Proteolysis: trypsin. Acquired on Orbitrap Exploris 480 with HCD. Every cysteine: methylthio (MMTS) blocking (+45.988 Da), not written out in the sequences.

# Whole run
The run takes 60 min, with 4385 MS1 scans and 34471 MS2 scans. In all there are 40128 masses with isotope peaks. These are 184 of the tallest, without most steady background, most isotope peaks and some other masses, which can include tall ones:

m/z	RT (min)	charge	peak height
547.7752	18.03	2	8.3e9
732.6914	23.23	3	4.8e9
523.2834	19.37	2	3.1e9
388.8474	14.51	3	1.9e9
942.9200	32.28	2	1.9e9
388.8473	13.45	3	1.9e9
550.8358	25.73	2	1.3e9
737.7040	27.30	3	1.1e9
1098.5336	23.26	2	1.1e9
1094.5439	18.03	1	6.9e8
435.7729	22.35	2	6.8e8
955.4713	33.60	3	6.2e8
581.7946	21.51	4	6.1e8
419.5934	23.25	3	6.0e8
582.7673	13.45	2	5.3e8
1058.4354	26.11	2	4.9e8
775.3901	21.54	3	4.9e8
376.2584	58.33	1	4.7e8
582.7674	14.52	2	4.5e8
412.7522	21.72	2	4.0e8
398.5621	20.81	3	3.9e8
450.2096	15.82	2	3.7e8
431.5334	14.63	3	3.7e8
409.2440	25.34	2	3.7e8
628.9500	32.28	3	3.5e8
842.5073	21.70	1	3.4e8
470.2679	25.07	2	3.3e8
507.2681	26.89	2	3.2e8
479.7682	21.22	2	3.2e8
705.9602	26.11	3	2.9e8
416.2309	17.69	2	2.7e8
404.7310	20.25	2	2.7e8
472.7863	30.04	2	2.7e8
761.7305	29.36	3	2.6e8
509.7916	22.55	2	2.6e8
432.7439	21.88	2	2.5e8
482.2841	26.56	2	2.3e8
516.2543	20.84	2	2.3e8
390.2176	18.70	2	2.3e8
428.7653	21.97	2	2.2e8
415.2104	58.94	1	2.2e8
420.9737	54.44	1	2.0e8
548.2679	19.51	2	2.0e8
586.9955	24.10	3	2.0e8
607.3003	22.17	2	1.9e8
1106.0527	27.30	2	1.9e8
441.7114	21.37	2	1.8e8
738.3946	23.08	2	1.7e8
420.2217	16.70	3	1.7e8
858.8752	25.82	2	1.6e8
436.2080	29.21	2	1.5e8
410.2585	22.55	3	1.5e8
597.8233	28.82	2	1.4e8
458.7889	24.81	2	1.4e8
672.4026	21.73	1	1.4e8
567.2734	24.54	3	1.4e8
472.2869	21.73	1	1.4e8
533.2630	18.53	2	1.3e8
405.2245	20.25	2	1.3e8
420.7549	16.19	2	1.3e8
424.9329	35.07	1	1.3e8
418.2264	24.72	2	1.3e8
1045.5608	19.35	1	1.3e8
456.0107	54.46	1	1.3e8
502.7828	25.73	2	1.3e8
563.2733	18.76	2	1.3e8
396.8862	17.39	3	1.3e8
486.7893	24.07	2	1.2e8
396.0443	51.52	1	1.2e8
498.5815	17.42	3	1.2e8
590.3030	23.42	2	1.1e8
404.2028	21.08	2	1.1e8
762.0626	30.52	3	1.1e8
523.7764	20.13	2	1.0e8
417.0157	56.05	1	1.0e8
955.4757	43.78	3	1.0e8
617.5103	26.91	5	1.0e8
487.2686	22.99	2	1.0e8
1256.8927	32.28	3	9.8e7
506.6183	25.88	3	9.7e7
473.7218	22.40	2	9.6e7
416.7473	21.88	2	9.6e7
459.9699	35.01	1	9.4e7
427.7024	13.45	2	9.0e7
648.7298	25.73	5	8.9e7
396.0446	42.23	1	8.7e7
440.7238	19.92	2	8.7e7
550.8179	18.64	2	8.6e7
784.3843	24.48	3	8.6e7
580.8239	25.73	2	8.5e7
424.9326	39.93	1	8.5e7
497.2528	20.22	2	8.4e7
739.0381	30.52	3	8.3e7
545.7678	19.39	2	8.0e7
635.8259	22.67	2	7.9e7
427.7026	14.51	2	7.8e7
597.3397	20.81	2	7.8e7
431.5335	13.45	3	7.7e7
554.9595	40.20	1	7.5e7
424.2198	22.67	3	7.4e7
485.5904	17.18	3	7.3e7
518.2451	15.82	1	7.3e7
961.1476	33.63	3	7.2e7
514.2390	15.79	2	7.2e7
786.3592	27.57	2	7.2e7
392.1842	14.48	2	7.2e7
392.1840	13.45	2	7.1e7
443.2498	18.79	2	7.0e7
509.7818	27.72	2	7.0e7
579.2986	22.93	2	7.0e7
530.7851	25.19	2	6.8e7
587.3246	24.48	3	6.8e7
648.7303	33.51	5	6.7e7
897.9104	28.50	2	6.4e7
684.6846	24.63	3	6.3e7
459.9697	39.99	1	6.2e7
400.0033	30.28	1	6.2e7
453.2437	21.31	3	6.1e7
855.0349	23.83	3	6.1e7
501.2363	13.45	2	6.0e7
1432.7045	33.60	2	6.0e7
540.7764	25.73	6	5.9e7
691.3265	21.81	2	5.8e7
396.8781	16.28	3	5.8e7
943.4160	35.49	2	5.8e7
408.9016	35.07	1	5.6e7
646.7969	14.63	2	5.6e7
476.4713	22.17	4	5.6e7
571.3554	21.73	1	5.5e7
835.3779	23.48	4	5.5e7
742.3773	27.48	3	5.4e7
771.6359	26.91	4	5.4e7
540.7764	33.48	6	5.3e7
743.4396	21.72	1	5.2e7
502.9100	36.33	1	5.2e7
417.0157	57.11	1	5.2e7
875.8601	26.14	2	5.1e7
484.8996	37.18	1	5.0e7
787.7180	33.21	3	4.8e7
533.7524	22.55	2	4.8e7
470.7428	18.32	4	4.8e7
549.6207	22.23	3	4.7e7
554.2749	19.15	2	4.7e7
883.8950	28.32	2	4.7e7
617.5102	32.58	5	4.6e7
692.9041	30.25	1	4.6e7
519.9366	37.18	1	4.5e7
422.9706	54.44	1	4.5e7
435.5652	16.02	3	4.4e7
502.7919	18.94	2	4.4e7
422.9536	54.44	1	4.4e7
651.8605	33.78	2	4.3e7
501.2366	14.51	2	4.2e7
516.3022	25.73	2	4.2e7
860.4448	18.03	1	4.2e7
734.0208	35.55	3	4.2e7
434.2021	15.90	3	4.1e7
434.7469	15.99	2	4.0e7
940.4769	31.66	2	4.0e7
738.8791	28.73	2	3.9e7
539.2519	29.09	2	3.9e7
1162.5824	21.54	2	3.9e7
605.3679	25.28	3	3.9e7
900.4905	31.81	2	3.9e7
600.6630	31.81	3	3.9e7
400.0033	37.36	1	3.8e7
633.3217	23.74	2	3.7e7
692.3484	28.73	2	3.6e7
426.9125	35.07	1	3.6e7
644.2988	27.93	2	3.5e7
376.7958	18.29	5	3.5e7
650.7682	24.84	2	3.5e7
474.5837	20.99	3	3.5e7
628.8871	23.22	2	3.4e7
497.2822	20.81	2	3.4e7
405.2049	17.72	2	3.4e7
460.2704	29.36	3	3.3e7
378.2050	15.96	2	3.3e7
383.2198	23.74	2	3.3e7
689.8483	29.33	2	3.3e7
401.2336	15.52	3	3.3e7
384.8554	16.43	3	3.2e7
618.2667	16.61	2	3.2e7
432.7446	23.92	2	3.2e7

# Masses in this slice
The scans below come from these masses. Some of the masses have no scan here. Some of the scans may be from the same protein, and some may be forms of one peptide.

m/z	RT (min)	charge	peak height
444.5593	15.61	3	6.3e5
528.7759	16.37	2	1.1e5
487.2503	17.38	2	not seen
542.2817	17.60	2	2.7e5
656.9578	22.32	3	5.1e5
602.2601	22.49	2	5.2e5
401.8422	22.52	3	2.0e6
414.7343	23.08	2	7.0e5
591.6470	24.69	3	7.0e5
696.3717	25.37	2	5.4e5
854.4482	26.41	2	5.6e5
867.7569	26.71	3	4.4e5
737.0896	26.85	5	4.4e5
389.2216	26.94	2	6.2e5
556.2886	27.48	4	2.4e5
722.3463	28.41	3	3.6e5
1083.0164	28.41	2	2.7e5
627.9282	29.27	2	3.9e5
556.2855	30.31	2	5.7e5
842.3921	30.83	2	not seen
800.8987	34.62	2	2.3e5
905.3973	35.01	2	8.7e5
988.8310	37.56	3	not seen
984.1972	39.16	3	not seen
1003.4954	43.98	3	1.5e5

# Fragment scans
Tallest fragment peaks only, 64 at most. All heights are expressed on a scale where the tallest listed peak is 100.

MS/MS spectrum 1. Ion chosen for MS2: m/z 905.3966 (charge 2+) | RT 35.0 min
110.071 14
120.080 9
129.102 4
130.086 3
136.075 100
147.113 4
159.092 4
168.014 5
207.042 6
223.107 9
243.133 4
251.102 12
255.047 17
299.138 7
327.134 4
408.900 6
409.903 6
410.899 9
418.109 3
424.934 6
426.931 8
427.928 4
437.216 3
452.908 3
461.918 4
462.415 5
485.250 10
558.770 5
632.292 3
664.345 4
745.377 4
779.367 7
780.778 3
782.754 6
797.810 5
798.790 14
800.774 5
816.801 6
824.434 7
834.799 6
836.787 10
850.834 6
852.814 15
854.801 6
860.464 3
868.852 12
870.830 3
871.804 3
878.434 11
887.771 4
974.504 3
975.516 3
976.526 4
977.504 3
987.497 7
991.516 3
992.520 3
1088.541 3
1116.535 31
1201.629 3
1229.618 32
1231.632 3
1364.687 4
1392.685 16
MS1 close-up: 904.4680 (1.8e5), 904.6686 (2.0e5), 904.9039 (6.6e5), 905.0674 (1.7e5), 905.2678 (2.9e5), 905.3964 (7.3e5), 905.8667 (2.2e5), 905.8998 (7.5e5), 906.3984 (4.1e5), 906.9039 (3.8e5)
Peptide: TFVHPLEYELYYSC [secure, 99%]
Peaks accounted for: 168.014 (y1 +C), 255.047 (y2 +S), 418.109 (y3 +Y), 485.250 (b4), 824.434 (b7 +PLE), 987.497 (b8 +Y), 1116.535 (b9 +E), 558.770 (b9++), 1229.618 (b10 +L), 1392.685 (b11 +Y), 1088.541 (a9), 1201.629 (a10), 1364.687 (a11), 223.107 (int. YS-CO), 243.133 (int. LE), 251.102 (int. YS), 299.138 (int. YY-CO), 327.134 (int. YY), 632.292 (int. PLEYE), 745.377 (int. PLEYEL), 110.071 (imm(H)), 120.080 (imm(F)), 136.075 (imm(Y))

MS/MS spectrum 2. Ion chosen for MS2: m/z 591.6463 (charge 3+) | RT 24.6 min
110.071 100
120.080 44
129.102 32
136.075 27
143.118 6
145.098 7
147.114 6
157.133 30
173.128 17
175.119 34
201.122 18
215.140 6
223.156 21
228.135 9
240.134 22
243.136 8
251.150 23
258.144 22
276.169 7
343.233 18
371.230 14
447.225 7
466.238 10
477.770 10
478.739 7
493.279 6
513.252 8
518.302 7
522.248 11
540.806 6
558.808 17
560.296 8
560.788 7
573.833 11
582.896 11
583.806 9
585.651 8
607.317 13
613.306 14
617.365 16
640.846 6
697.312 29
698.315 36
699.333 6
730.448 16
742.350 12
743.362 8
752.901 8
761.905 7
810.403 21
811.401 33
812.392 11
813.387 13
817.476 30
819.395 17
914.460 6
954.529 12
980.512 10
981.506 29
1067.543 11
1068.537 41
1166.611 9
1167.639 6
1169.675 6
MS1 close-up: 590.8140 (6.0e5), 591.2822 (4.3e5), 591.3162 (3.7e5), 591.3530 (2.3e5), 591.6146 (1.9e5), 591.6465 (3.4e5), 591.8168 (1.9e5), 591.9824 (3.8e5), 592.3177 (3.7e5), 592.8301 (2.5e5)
Peptide: HLEINPDHSIVETLR [secure, 99%]
Peaks accounted for: 175.119 (y1 +R), 518.302 (y4 +ETL), 617.365 (y5 +V), 730.448 (y6 +I), 817.476 (y7 +S), 954.529 (y8 +H), 477.770 (y8++), 1166.611 (y10 +PD), 583.806 (y10++), 761.905 (y13++ +EIN), 251.150 (b2 +HL), 493.279 (b4 +EI), 607.317 (b5 +N), 819.395 (b7 +PD), 478.739 (b8++ +H), 522.248 (b9++ +S), 743.362 (b13++), 752.901 (y13-H2O++), 513.252 (b9-H2O++), 223.156 (a2), 585.651 (precursor-H2O+++), 110.071 (imm(H))
Another precursor seems to contribute: ISGLIYEETR/2 at m/z 590.81, with 201.122 (b2), 258.144 (b3), 371.230 (b4), 697.312 (y5), 810.403 (y6)

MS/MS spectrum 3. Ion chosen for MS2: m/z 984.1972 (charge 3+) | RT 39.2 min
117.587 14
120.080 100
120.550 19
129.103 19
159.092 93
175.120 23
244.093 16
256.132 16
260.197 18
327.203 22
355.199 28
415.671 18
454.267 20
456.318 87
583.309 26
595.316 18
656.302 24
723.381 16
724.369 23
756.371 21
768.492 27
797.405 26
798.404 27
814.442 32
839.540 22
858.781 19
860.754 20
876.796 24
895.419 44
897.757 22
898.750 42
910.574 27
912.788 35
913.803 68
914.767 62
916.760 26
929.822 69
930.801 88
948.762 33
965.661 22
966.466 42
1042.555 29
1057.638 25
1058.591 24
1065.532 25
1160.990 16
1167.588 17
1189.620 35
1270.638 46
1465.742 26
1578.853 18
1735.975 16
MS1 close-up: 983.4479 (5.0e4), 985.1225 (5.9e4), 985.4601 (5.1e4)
Peptide: RAGLTISDIDFFELNEAFAAQALPVLK as its M+1 isotope [probable, 90%]
Peaks accounted for: 260.197 (y2 +LK), 456.318 (y4 +PV), 768.492 (y7 +QAL), 839.540 (y8 +A), 910.574 (y9 +A), 1057.638 (y10 +F), 814.442 (b8), 1042.555 (b10 +ID), 1189.620 (b11 +F), 595.316 (b11++), 1465.742 (b13 +FE), 129.103 (y1-H2O), 797.405 (b8-NH3), 724.369 (b13-H2O++), 120.080 (imm(F)), 798.404 (b8-NH3 iso1)

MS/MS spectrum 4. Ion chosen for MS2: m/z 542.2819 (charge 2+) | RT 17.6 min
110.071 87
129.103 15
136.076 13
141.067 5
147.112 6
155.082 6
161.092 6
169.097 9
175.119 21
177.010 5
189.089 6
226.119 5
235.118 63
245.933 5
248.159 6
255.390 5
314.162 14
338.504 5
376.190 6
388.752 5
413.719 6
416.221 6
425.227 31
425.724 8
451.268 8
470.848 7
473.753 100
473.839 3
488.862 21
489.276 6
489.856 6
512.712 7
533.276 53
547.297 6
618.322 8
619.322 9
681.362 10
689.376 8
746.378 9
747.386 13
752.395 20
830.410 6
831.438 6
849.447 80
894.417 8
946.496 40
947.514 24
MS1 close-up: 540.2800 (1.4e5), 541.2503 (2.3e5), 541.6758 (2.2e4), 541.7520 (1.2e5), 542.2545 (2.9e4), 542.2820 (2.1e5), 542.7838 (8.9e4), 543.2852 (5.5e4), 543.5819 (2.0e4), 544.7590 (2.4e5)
Peptide: HPPATEIYR [secure, 99%]
Peaks accounted for: 175.119 (y1 +R), 451.268 (y3 +IY), 681.362 (y5 +TE), 752.395 (y6 +A), 849.447 (y7 +P), 425.227 (y7++), 946.496 (y8 +P), 473.753 (y8++), 235.118 (b2 +HP), 746.378 (b7), 831.438 (y7-H2O), 416.221 (y7-H2O++), 314.162 (b3-H2O), 533.276 (precursor-H2O++), 169.097 (int. PA), 110.071 (imm(H)), 136.076 (imm(Y))

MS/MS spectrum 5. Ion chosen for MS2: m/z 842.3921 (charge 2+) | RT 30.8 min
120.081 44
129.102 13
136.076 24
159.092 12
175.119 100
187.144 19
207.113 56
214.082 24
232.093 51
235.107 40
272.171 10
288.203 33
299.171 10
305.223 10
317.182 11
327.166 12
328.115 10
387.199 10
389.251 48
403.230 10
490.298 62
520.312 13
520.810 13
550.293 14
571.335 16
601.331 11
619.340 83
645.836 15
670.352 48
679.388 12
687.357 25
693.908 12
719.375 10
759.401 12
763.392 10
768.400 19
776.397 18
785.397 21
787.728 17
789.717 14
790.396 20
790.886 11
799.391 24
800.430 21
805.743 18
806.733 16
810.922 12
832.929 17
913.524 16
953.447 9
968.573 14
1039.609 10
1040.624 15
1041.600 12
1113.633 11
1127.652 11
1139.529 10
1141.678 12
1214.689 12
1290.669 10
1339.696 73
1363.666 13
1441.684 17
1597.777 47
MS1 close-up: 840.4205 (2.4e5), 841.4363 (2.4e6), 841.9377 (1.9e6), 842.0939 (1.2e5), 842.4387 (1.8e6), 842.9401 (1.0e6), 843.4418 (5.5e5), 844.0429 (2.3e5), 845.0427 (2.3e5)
Peptide: TLDAGSWFNAAYPDR [outside chance, 35%]
Peaks accounted for: 175.119 (y1 +R), 387.199 (y3 +PD), 953.447 (y8), 1139.529 (y9 +W), 187.144 (a2), 120.081 (imm(F)), 136.076 (imm(Y)), 159.092 (imm(W))

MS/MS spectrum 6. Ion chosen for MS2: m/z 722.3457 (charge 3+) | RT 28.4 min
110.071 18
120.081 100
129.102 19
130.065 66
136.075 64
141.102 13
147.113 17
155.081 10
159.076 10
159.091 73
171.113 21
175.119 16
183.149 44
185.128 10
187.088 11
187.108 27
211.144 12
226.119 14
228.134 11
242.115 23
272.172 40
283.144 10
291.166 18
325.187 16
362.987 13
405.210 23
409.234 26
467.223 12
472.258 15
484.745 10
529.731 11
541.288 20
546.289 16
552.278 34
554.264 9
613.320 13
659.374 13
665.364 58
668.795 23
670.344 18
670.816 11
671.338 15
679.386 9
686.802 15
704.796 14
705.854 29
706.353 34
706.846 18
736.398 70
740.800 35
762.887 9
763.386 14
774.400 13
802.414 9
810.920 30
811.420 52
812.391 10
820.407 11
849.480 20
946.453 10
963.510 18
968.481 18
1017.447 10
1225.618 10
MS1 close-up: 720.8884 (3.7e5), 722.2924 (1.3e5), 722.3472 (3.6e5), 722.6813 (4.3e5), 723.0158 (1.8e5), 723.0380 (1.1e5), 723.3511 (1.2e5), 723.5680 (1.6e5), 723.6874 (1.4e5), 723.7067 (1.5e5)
Peptide: SGPPGASSNGFNENLALFNSGK [secure, 99%]
Peaks accounted for: 147.113 (y1 +K), 291.166 (y3 +SG), 405.210 (y4 +N), 552.278 (y5 +F), 665.364 (y6 +L), 736.398 (y7 +A), 849.480 (y8 +L), 963.510 (y9 +N), 705.854 (y13++), 762.887 (y14++ +N), 242.115 (b3 +SGP), 467.223 (b6 +PGA), 554.264 (b7 +S), 129.102 (y1-H2O), 187.108 (y2-NH3), 226.119 (int. PGA), 120.081 (imm(F)), 706.353 (y13++ iso1), 763.386 (y14++ iso1)

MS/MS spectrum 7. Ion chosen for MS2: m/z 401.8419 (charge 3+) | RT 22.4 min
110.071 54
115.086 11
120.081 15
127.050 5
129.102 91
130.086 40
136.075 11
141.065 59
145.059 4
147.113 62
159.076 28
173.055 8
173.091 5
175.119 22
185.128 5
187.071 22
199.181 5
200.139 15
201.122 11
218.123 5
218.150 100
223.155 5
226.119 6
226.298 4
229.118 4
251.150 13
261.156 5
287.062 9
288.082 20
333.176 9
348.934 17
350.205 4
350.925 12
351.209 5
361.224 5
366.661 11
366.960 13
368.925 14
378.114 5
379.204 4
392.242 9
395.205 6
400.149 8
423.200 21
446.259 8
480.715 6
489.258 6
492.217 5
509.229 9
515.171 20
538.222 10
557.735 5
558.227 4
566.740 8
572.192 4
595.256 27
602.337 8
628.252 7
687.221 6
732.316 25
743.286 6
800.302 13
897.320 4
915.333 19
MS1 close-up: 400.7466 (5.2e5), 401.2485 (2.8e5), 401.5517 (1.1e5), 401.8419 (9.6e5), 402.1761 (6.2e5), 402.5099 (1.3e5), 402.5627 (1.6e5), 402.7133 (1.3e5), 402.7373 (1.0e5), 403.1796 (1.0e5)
Peptide: ADGDLHCLDAK [secure, 99%]
Peaks accounted for: 147.113 (y1 +K), 218.150 (y2 +A), 333.176 (y3 +D), 446.259 (y4 +L), 595.256 (y5 +C), 732.316 (y6 +H), 366.661 (y6++), 423.200 (y7++ +L), 480.715 (y8++ +D), 509.229 (y9++ +G), 566.740 (y10++ +D), 187.071 (b2 +AD), 129.102 (y1-H2O), 130.086 (y1-NH3), 200.139 (y2-H2O), 201.122 (y2-NH3), 557.735 (y10-H2O++), 558.227 (y10-NH3++), 159.076 (a2), 145.059 (int. DG-CO), 173.055 (int. DG), 223.155 (int. LH-CO), 229.118 (int. DL), 251.150 (int. LH), 287.062 (int. HC), 288.082 (int. DGD), 378.114 (int. CLD), 400.149 (int. LHC), 515.171 (int. DLHC), 110.071 (imm(H))

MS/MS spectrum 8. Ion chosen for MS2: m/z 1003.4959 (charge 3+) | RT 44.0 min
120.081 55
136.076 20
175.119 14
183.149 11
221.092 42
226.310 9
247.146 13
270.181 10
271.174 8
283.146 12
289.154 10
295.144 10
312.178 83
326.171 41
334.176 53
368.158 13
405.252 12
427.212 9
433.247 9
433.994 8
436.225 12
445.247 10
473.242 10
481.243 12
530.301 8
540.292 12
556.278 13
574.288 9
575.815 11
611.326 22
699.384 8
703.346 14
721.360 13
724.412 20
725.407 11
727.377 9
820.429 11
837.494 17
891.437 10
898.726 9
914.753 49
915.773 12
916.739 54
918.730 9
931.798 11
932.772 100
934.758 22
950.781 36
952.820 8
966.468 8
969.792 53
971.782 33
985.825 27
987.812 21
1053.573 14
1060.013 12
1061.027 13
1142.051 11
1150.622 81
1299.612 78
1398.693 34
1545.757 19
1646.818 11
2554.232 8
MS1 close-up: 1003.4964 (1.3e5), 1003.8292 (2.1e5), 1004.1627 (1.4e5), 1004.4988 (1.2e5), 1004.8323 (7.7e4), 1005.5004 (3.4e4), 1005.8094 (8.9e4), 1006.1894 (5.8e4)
Peptide: YGLVFFYPLDFTFVCPSELIALDHR [secure, 99%]
Peaks accounted for: 175.119 (y1 +R), 312.178 (y2 +H), 427.212 (y3 +D), 540.292 (y4 +L), 611.326 (y5 +A), 724.412 (y6 +I), 837.494 (y7 +L), 1053.573 (y9 +SE), 1150.622 (y10 +P), 575.815 (y10++), 1299.612 (y11 +C), 1398.693 (y12 +V), 1545.757 (y13 +F), 1646.818 (y14 +T), 1060.013 (y18++), 221.092 (b2 +YG), 334.176 (b3 +L), 433.247 (b4 +V), 727.377 (b6 +FF), 405.252 (a4), 699.384 (a6), 247.146 (int. VF), 270.181 (int. GLV), 295.144 (int. FF), 326.171 (int. PLD), 473.242 (int. PLDF), 574.288 (int. PLDFT), 721.360 (int. PLDFTF), 120.081 (imm(F)), 136.076 (imm(Y))

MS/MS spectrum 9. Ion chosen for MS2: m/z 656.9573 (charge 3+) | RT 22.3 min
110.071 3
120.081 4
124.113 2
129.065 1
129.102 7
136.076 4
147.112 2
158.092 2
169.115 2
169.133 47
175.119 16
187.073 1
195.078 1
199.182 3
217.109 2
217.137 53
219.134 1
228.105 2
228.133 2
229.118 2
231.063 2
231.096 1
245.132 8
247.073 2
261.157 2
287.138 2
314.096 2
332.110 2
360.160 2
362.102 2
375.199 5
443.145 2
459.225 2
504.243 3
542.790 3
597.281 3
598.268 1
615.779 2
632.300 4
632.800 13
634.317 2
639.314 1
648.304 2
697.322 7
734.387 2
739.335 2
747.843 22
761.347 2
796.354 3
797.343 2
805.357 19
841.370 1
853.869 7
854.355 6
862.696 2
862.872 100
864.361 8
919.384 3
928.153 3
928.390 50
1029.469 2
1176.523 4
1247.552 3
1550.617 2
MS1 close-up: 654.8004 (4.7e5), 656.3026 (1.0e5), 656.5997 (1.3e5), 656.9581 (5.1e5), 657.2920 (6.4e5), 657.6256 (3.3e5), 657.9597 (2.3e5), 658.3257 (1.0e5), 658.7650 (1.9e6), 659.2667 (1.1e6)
Peptide: IMDDTEAFEREQEAER [secure, 99%]
Peaks accounted for: 175.119 (y1 +R), 375.199 (y3 +AE), 504.243 (y4 +E), 632.300 (y5 +Q), 761.347 (y6 +E), 459.225 (y7++ +R), 597.281 (y9++ +FE), 632.800 (y10++ +A), 697.322 (y11++ +E), 747.843 (y12++ +T), 805.357 (y13++ +D), 862.872 (y14++ +D), 928.390 (y15++ +M), 245.132 (b2 +IM), 360.160 (b3 +D), 158.092 (y1-NH3), 287.138 (y2-NH3), 1029.469 (y8-NH3), 1176.523 (y9-NH3), 739.335 (y12-NH3++), 796.354 (y13-H2O++), 853.869 (y14-H2O++), 854.355 (y14-NH3++), 919.384 (y15-H2O++), 217.137 (a2), 231.063 (int. DD), 231.096 (int. TE), 247.073 (int. MD), 314.096 (int. DDT-H2O), 332.110 (int. DDT), 362.102 (int. MDD), 120.081 (imm(F))

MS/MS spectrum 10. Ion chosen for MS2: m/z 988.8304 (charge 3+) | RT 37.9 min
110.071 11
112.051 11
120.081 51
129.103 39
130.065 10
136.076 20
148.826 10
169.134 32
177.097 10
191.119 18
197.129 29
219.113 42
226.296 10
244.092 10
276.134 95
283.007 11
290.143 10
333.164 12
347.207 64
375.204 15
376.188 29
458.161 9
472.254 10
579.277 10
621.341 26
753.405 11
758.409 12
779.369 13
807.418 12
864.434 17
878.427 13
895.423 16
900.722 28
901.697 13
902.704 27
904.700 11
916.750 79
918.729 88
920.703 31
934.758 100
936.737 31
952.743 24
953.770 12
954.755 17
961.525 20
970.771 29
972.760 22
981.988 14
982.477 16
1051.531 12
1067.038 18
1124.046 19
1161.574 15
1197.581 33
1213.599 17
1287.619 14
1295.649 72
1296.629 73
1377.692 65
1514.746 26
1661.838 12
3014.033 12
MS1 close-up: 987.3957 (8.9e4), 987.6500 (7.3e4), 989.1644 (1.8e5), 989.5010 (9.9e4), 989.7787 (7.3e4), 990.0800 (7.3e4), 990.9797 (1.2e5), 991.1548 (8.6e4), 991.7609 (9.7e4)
Peptide: FAGVPVFNGLTAEFHPTQMIADTLTMR [secure, 99%]
Peaks accounted for: 621.341 (y5), 807.418 (y7 +AD), 1051.531 (y9 +MI), 1377.692 (y12 +PTQ), 1514.746 (y13 +H), 1661.838 (y14 +F), 981.988 (y17++ +TAE), 1067.038 (y19++ +GL), 1124.046 (y20++ +N), 1197.581 (y21++ +F), 1295.649 (y23++ +PV), 219.113 (b2 +FA), 276.134 (b3 +G), 375.204 (b4 +V), 472.254 (b5 +P), 1161.574 (y10-H2O), 191.119 (a2), 347.207 (a4), 110.071 (imm(H)), 120.081 (imm(F))

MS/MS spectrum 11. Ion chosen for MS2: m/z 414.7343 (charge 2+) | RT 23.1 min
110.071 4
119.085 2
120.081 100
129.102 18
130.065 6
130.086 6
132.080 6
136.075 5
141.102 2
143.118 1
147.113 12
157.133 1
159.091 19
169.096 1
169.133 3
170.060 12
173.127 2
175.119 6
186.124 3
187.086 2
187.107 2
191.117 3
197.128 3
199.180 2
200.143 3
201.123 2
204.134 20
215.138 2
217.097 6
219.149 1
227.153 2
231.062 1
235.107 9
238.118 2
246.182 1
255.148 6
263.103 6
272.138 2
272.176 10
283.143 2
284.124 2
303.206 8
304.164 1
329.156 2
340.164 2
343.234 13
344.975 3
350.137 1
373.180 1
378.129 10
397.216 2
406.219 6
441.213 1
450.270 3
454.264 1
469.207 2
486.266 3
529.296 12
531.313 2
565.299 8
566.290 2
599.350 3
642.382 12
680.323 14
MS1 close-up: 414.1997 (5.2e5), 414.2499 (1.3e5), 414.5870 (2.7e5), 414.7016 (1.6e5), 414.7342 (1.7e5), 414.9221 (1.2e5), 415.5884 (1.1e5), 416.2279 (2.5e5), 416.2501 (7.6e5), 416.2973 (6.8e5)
Peptide: WIGEPVK [uncertain, 50%]; else WLGEPVK [uncertain, 50%]
Mass alone cannot separate the I and L versions.
Peaks accounted for under the best match: 147.113 (y1 +K), 246.182 (y2 +V), 343.234 (y3 +P), 529.296 (y5 +GE), 642.382 (y6 +I), 129.102 (y1-H2O), 130.086 (y1-NH3), 454.264 (y4-H2O), 272.176 (a2), 406.219 (precursor-NH3++), 284.124 (int. GEP), 159.091 (imm(W))

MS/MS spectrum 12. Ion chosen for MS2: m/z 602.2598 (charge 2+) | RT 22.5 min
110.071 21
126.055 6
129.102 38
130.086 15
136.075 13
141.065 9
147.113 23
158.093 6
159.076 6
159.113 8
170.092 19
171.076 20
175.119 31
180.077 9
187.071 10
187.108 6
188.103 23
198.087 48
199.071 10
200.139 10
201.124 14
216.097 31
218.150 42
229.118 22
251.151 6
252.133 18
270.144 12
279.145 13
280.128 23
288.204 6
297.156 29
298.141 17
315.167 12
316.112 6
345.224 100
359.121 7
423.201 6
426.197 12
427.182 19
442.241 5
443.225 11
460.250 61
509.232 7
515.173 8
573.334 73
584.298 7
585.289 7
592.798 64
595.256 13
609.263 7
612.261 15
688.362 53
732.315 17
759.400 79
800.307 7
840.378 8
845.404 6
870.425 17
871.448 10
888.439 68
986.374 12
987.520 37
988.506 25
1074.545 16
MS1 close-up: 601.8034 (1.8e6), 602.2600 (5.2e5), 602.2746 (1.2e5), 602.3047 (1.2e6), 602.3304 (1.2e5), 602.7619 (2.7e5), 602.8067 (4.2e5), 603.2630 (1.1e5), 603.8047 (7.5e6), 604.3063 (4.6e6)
The same neutral mass as scan 7, at another charge and at about the same time. Shared peaks include scan 7's b2, y1, y2, y5, y6, y7++ and y9++.
Peptide: ADGDLHCLDAK [secure, 99%]
Peaks accounted for: 147.113 (y1 +K), 218.150 (y2 +A), 595.256 (y5 +CLD), 732.315 (y6 +H), 845.404 (y7 +L), 423.201 (y7++), 509.232 (y9++ +GD), 187.071 (b2 +AD), 359.121 (b4 +GD), 609.263 (b6 +LH), 986.374 (b9 +CLD), 129.102 (y1-H2O), 130.086 (y1-NH3), 200.139 (y2-H2O), 201.124 (y2-NH3), 315.167 (y3-H2O), 159.076 (a2), 216.097 (a3), 110.071 (imm(H))

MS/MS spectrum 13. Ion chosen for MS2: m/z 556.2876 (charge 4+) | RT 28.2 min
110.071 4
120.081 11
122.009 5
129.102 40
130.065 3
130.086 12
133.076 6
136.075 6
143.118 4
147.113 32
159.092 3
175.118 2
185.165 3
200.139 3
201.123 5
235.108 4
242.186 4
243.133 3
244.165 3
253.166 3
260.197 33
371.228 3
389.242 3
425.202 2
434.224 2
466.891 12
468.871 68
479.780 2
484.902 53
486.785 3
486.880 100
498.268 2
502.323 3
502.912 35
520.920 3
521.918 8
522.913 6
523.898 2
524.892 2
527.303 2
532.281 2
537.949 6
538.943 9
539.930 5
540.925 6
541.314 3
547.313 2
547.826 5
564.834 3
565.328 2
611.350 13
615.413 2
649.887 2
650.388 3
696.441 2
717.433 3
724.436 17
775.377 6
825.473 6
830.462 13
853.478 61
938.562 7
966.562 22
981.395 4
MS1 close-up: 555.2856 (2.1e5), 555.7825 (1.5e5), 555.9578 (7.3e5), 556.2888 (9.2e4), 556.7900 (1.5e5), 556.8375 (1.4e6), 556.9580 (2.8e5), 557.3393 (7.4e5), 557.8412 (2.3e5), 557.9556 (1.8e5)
Peptide: IRFDQDCGIGIKPVSLEGTK [probable, 90%]
Peaks accounted for: 147.113 (y1 +K), 434.224 (y4 +EGT), 547.313 (y5 +L), 830.462 (y8 +PVS), 479.780 (y9++ +K), 564.834 (y11++ +GI), 649.887 (y13++ +GI), 532.281 (b4), 775.377 (b6 +QD), 981.395 (b8 +CG), 129.102 (y1-H2O), 130.086 (y1-NH3), 253.166 (b2-NH3), 120.081 (imm(F)), 650.388 (y13++ iso1)

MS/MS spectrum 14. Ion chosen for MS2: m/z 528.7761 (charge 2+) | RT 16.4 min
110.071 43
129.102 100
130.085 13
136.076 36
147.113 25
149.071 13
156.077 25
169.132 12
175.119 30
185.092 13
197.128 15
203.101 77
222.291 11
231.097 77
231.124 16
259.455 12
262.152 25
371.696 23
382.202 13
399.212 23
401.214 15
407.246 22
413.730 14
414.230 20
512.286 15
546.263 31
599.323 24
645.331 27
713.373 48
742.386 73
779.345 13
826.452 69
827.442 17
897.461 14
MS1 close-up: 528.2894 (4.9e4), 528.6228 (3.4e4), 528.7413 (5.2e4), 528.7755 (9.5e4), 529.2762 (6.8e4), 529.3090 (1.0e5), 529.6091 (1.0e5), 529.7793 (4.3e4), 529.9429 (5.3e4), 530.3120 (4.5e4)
Peptide: TELNSLHSR [secure, 99%]
Peaks accounted for: 175.119 (y1 +R), 262.152 (y2 +S), 399.212 (y3 +H), 512.286 (y4 +L), 599.323 (y5 +S), 713.373 (y6 +N), 826.452 (y7 +L), 413.730 (y7++), 231.097 (b2 +TE), 203.101 (a2), 110.071 (imm(H))

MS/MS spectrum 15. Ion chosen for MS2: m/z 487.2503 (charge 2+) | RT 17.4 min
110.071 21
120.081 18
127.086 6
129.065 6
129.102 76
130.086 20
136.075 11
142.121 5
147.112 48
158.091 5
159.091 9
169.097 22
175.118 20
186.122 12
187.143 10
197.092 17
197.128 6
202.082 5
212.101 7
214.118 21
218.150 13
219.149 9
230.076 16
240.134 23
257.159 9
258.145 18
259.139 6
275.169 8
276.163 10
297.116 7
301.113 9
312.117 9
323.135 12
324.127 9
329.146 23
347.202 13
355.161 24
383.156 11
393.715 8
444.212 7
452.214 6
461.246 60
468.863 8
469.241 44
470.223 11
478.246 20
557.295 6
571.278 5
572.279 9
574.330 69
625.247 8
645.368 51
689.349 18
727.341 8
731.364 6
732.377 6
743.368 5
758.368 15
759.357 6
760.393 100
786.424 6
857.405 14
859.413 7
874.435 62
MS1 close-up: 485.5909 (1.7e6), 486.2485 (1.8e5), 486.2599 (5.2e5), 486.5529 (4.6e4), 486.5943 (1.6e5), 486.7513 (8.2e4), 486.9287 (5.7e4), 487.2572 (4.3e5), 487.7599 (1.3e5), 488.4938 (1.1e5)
Peptide: QGVDENIAK [favoured, 80%]
Peaks accounted for: 147.112 (y1 +K), 218.150 (y2 +A), 574.330 (y5 +ENI), 689.349 (y6 +D), 129.102 (y1-H2O), 130.086 (y1-NH3), 557.295 (y5-NH3), 383.156 (b4-NH3), 625.247 (b6-H2O), 158.091 (a2), 257.159 (a3), 478.246 (precursor-H2O++)
Another precursor seems to contribute: VNDALNATR/2 at m/z 487.26, with 175.118 (y1), 214.118 (b2), 329.146 (b3), 347.202 (y3), 461.246 (y4), 645.368 (y6), 760.393 (y7), 874.435 (y8)

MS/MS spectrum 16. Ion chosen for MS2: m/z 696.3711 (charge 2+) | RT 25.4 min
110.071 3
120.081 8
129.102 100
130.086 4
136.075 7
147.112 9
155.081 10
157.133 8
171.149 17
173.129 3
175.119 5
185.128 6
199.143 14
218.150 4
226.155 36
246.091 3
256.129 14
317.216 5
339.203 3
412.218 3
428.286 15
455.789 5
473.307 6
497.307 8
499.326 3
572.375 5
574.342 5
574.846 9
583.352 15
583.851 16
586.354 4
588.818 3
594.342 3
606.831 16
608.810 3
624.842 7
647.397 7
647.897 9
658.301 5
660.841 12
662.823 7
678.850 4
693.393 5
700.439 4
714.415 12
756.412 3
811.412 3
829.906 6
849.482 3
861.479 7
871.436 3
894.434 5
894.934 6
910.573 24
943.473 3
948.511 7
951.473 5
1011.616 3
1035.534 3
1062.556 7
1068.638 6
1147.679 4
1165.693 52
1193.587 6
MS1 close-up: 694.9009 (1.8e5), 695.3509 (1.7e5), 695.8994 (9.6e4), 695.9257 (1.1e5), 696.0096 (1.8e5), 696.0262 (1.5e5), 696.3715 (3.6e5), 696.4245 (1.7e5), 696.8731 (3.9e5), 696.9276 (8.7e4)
Peptide: VVMNSFGASAPLAK [secure, 99%]
Peaks accounted for: 147.112 (y1 +K), 218.150 (y2 +A), 428.286 (y4 +PL), 499.326 (y5 +A), 586.354 (y6 +S), 714.415 (y8 +GA), 861.479 (y9 +F), 948.511 (y10 +S), 1062.556 (y11 +N), 1193.587 (y12 +M), 199.143 (b2 +VV), 129.102 (y1-H2O), 130.086 (y1-NH3), 171.149 (a2), 120.081 (imm(F))

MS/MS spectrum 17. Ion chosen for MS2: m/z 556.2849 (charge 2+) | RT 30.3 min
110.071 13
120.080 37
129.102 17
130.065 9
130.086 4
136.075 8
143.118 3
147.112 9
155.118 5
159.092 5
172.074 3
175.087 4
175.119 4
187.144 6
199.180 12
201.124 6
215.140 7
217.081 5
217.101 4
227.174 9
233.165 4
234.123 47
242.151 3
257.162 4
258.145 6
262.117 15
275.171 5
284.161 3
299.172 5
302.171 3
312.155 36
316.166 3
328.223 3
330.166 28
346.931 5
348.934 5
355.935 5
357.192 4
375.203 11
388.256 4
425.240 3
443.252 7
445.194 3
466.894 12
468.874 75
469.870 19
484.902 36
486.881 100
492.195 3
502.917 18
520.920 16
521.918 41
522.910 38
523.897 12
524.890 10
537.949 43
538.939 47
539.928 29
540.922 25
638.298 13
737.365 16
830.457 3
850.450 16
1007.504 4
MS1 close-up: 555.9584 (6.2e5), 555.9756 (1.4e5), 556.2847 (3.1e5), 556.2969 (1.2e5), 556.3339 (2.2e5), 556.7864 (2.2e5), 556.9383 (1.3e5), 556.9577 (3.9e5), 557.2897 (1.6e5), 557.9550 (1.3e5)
Peptide: NFLVCTLQK [secure, 99%]
Peaks accounted for: 147.112 (y1 +K), 275.171 (y2 +Q), 388.256 (y3 +L), 638.298 (y5 +CT), 737.365 (y6 +V), 850.450 (y7 +L), 262.117 (b2 +NF), 375.203 (b3 +L), 129.102 (y1-H2O), 130.086 (y1-NH3), 257.162 (y2-H2O), 258.145 (y2-NH3), 357.192 (b3-H2O), 234.123 (a2), 120.080 (imm(F))

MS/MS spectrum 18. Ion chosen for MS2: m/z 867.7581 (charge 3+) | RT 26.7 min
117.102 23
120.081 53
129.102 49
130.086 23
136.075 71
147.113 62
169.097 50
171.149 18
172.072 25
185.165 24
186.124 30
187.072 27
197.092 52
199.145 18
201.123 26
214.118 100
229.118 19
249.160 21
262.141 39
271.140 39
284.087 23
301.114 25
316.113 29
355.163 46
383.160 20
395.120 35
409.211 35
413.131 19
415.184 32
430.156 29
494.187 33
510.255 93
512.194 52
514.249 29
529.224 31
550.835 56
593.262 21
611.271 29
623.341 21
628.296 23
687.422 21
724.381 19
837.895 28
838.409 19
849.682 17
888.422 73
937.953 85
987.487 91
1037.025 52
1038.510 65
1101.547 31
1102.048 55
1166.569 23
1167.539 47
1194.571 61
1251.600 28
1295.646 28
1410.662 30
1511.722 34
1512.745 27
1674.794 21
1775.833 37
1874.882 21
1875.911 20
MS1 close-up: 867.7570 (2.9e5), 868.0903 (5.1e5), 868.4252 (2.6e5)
Peptide: VNGEEVVVN(deam)YTDKDGEKTITFDK [probable, 90%]
Peaks accounted for: 147.113 (y1 +K), 262.141 (y2 +D), 409.211 (y3 +F), 510.255 (y4 +T), 623.341 (y5 +I), 724.381 (y6 +T), 1775.833 (y15), 888.422 (y15++), 1874.882 (y16 +V), 937.953 (y16++), 987.487 (y17++ +V), 1037.025 (y18++ +V), 1101.547 (y19++ +E), 1194.571 (y21++ +GE), 1251.600 (y22++ +N), 214.118 (b2 +VN), 271.140 (b3 +G), 529.224 (b5 +EE), 628.296 (b6 +V), 129.102 (y1-H2O), 130.086 (y1-NH3), 197.092 (b2-NH3), 383.160 (b4-NH3), 512.194 (b5-NH3), 611.271 (b6-NH3), 186.124 (a2), 171.149 (int. VV-CO), 172.072 (int. NG), 187.072 (int. GE), 199.145 (int. VV), 201.123 (int. EV-CO), 229.118 (int. EV), 301.114 (int. NGE), 316.113 (int. GEE), 415.184 (int. GEEV), 430.156 (int. NGEE), 120.081 (imm(F)), 136.075 (imm(Y)), 1102.048 (y19++ iso1)

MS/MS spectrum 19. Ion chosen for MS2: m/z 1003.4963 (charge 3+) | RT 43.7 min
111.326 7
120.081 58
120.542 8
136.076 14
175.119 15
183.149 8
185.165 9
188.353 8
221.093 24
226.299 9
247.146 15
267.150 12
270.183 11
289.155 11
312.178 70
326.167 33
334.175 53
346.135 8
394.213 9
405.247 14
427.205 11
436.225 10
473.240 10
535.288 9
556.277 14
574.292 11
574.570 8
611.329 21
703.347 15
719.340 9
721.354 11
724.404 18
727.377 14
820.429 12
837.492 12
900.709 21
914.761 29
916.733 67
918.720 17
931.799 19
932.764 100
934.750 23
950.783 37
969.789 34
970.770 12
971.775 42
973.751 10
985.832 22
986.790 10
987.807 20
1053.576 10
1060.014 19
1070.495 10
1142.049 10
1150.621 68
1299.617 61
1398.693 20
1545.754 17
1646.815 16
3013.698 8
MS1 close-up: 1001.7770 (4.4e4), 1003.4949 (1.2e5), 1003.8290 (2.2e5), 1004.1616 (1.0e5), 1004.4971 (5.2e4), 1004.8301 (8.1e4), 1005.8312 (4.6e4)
Same precursor as scan 8 and at about the same time. The peaks in common include that scan's y7, y9, y10, y11, y12, y13, y14 and y18++.
Peptide: YGLVFFYPLDFTFVCPSELIALDHR [secure, 99%]
Peaks accounted for: 175.119 (y1 +R), 312.178 (y2 +H), 427.205 (y3 +D), 611.329 (y5 +AL), 724.404 (y6 +I), 837.492 (y7 +L), 1053.576 (y9 +SE), 1150.621 (y10 +P), 1299.617 (y11 +C), 1398.693 (y12 +V), 1545.754 (y13 +F), 1646.815 (y14 +T), 1060.014 (y18++), 221.093 (b2 +YG), 334.175 (b3 +L), 727.377 (b6 +VFF), 247.146 (int. VF), 270.183 (int. GLV), 394.213 (int. VFF), 473.240 (int. PLDF), 721.354 (int. PLDFTF), 120.081 (imm(F)), 136.076 (imm(Y))

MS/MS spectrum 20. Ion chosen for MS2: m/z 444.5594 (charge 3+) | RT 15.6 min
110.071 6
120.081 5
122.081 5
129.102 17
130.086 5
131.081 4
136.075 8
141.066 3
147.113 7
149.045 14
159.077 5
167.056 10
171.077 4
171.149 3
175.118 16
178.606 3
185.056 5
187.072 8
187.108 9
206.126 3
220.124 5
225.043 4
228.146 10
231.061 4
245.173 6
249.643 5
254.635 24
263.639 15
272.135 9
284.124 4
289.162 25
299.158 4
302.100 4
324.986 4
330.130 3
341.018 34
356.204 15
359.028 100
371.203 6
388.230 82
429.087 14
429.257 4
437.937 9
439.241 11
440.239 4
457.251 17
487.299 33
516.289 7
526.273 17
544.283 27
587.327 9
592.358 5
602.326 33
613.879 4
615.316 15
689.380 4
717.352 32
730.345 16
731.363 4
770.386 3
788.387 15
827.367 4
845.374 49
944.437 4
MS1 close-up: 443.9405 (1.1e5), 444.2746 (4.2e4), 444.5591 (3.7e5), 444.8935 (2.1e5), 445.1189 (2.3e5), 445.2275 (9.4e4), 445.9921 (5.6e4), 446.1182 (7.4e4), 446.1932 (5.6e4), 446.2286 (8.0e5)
Peptide: RAQTSADDVVNR [secure, 99%]
Peaks accounted for: 175.118 (y1 +R), 289.162 (y2 +N), 388.230 (y3 +V), 487.299 (y4 +V), 602.326 (y5 +D), 717.352 (y6 +D), 788.387 (y7 +A), 228.146 (b2 +RA), 356.204 (b3 +Q), 178.606 (b3++), 457.251 (b4 +T), 544.283 (b5 +S), 615.316 (b6 +A), 730.345 (b7 +D), 845.374 (b8 +D), 944.437 (b9 +V), 272.135 (y2-NH3), 371.203 (y3-NH3), 439.241 (b4-H2O), 220.124 (b4-H2O++), 526.273 (b5-H2O), 263.639 (b5-H2O++), 299.158 (b6-H2O++), 827.367 (b8-H2O), 429.257 (a4), 516.289 (a5), 587.327 (a6), 131.081 (int. SA-CO), 141.066 (int. SA-H2O), 159.077 (int. SA), 187.072 (int. AD), 231.061 (int. DD), 302.100 (int. ADD), 330.130 (int. DDV)

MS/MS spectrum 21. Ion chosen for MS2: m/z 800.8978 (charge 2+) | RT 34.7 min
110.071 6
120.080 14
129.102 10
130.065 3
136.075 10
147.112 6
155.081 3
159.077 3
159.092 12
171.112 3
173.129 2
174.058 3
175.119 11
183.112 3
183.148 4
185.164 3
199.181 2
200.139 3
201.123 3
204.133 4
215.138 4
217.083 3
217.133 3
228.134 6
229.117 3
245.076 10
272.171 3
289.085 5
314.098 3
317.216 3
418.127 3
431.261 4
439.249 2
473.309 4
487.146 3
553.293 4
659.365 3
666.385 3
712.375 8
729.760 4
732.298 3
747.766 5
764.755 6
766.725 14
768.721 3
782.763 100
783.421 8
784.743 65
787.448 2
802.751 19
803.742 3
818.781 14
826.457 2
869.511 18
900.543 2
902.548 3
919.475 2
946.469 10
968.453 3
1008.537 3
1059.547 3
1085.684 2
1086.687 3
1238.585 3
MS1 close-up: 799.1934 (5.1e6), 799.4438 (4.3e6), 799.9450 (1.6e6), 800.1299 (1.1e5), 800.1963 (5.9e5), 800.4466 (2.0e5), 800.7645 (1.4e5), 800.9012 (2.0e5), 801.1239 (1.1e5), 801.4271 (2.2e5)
Peptide: (ac)-MDESNIPIDINIGK [probable, 90%]
Peaks accounted for: 147.112 (y1 +K), 204.133 (y2 +G), 317.216 (y3 +I), 431.261 (y4 +N), 659.365 (y6 +DI), 869.511 (y8 +PI), 174.058 (b1 +(ac)-M), 289.085 (b2 +D), 418.127 (b3 +E), 129.102 (y1-H2O), 487.146 (b4-H2O)

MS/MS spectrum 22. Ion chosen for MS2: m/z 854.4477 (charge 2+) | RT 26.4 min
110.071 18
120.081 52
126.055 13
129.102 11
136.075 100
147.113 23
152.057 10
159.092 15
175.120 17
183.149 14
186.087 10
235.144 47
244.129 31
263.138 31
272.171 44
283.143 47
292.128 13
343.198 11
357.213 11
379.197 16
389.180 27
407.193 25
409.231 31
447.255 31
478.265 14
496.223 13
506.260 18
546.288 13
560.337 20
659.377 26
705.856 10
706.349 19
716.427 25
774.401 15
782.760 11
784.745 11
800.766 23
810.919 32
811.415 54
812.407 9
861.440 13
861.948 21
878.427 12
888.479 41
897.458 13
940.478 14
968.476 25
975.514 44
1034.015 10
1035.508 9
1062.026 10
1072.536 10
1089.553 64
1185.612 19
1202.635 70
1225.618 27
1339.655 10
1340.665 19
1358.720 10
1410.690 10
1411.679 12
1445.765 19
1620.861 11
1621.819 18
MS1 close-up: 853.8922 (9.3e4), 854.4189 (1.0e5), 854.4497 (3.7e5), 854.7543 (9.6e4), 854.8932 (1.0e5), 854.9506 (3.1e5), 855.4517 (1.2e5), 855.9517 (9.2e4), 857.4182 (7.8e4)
Peptide: VYSGVLNSGDGVINSVK [secure, 99%]
Peaks accounted for: 147.113 (y1 +K), 447.255 (y4 +NSV), 560.337 (y5 +I), 716.427 (y7 +GV), 888.479 (y9 +GD), 975.514 (y10 +S), 1089.553 (y11 +N), 1202.635 (y12 +L), 1358.720 (y14 +GV), 1445.765 (y15 +S), 263.138 (b2 +VY), 407.193 (b4 +SG), 506.260 (b5 +V), 129.102 (y1-H2O), 1072.536 (y11-NH3), 1185.612 (y12-NH3), 389.180 (b4-H2O), 235.144 (a2), 379.197 (a4), 478.265 (a5), 244.129 (int. SGV), 357.213 (int. SGVL), 136.075 (imm(Y))

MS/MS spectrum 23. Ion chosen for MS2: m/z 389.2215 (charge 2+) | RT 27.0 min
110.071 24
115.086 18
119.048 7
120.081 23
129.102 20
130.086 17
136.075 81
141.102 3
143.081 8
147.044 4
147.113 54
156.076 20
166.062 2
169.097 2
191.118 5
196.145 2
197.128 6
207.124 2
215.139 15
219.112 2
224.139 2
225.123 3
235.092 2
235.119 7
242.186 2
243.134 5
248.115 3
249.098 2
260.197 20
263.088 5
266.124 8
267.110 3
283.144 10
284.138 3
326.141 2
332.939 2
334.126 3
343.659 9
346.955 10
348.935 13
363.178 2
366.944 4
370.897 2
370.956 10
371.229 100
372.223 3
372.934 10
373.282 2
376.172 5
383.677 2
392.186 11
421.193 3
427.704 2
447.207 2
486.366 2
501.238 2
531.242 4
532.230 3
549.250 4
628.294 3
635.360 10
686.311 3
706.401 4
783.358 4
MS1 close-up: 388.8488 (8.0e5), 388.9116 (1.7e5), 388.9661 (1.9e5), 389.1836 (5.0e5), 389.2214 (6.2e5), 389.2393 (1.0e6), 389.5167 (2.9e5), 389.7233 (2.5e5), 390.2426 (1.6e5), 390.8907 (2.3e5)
Peptide: AACLLIK [secure, 99%]
Peaks accounted for: 147.113 (y1 +K), 260.197 (y2 +I), 373.282 (y3 +L), 486.366 (y4 +L), 635.360 (y5 +C), 706.401 (y6 +A), 143.081 (b2 +AA), 129.102 (y1-H2O), 130.086 (y1-NH3), 242.186 (y2-H2O), 115.086 (a2), 334.126 (int. ACL), 376.172 (int. CLL), 447.207 (int. ACLL)

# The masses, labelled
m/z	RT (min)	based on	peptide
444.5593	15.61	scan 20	RAQTSADDVVNR
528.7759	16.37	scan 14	TELNSLHSR
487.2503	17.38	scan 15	QGVDENIAK (uncertain)
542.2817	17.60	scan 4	HPPATEIYR
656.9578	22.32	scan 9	IMDDTEAFEREQEAER
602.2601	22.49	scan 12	ADGDLHCLDAK
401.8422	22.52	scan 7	ADGDLHCLDAK
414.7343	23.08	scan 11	WIGEPVK (I or L uncertain)
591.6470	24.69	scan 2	HLEINPDHSIVETLR
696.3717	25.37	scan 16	VVMNSFGASAPLAK
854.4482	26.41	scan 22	VYSGVLNSGDGVINSVK
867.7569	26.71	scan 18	VNGEEVVVN(deam)YTDKDGEKTITFDK
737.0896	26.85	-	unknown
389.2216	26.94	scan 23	AACLLIK
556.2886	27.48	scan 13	IRFDQDCGIGIKPVSLEGTK
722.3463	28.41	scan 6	SGPPGASSNGFNENLALFNSGK
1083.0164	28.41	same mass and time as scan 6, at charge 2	SGPPGASSNGFNENLALFNSGK
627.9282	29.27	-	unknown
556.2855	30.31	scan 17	NFLVCTLQK
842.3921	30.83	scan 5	TLDAGSWFNAAYPDR (only a guess)
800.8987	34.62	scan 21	(ac)-MDESNIPIDINIGK
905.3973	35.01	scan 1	TFVHPLEYELYYSC
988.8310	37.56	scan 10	FAGVPVFNGLTAEFHPTQMIADTLTMR
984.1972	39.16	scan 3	RAGLTISDIDFFELNEAFAAQALPVLK as its M+1 isotope
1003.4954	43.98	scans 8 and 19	YGLVFFYPLDFTFVCPSELIALDHR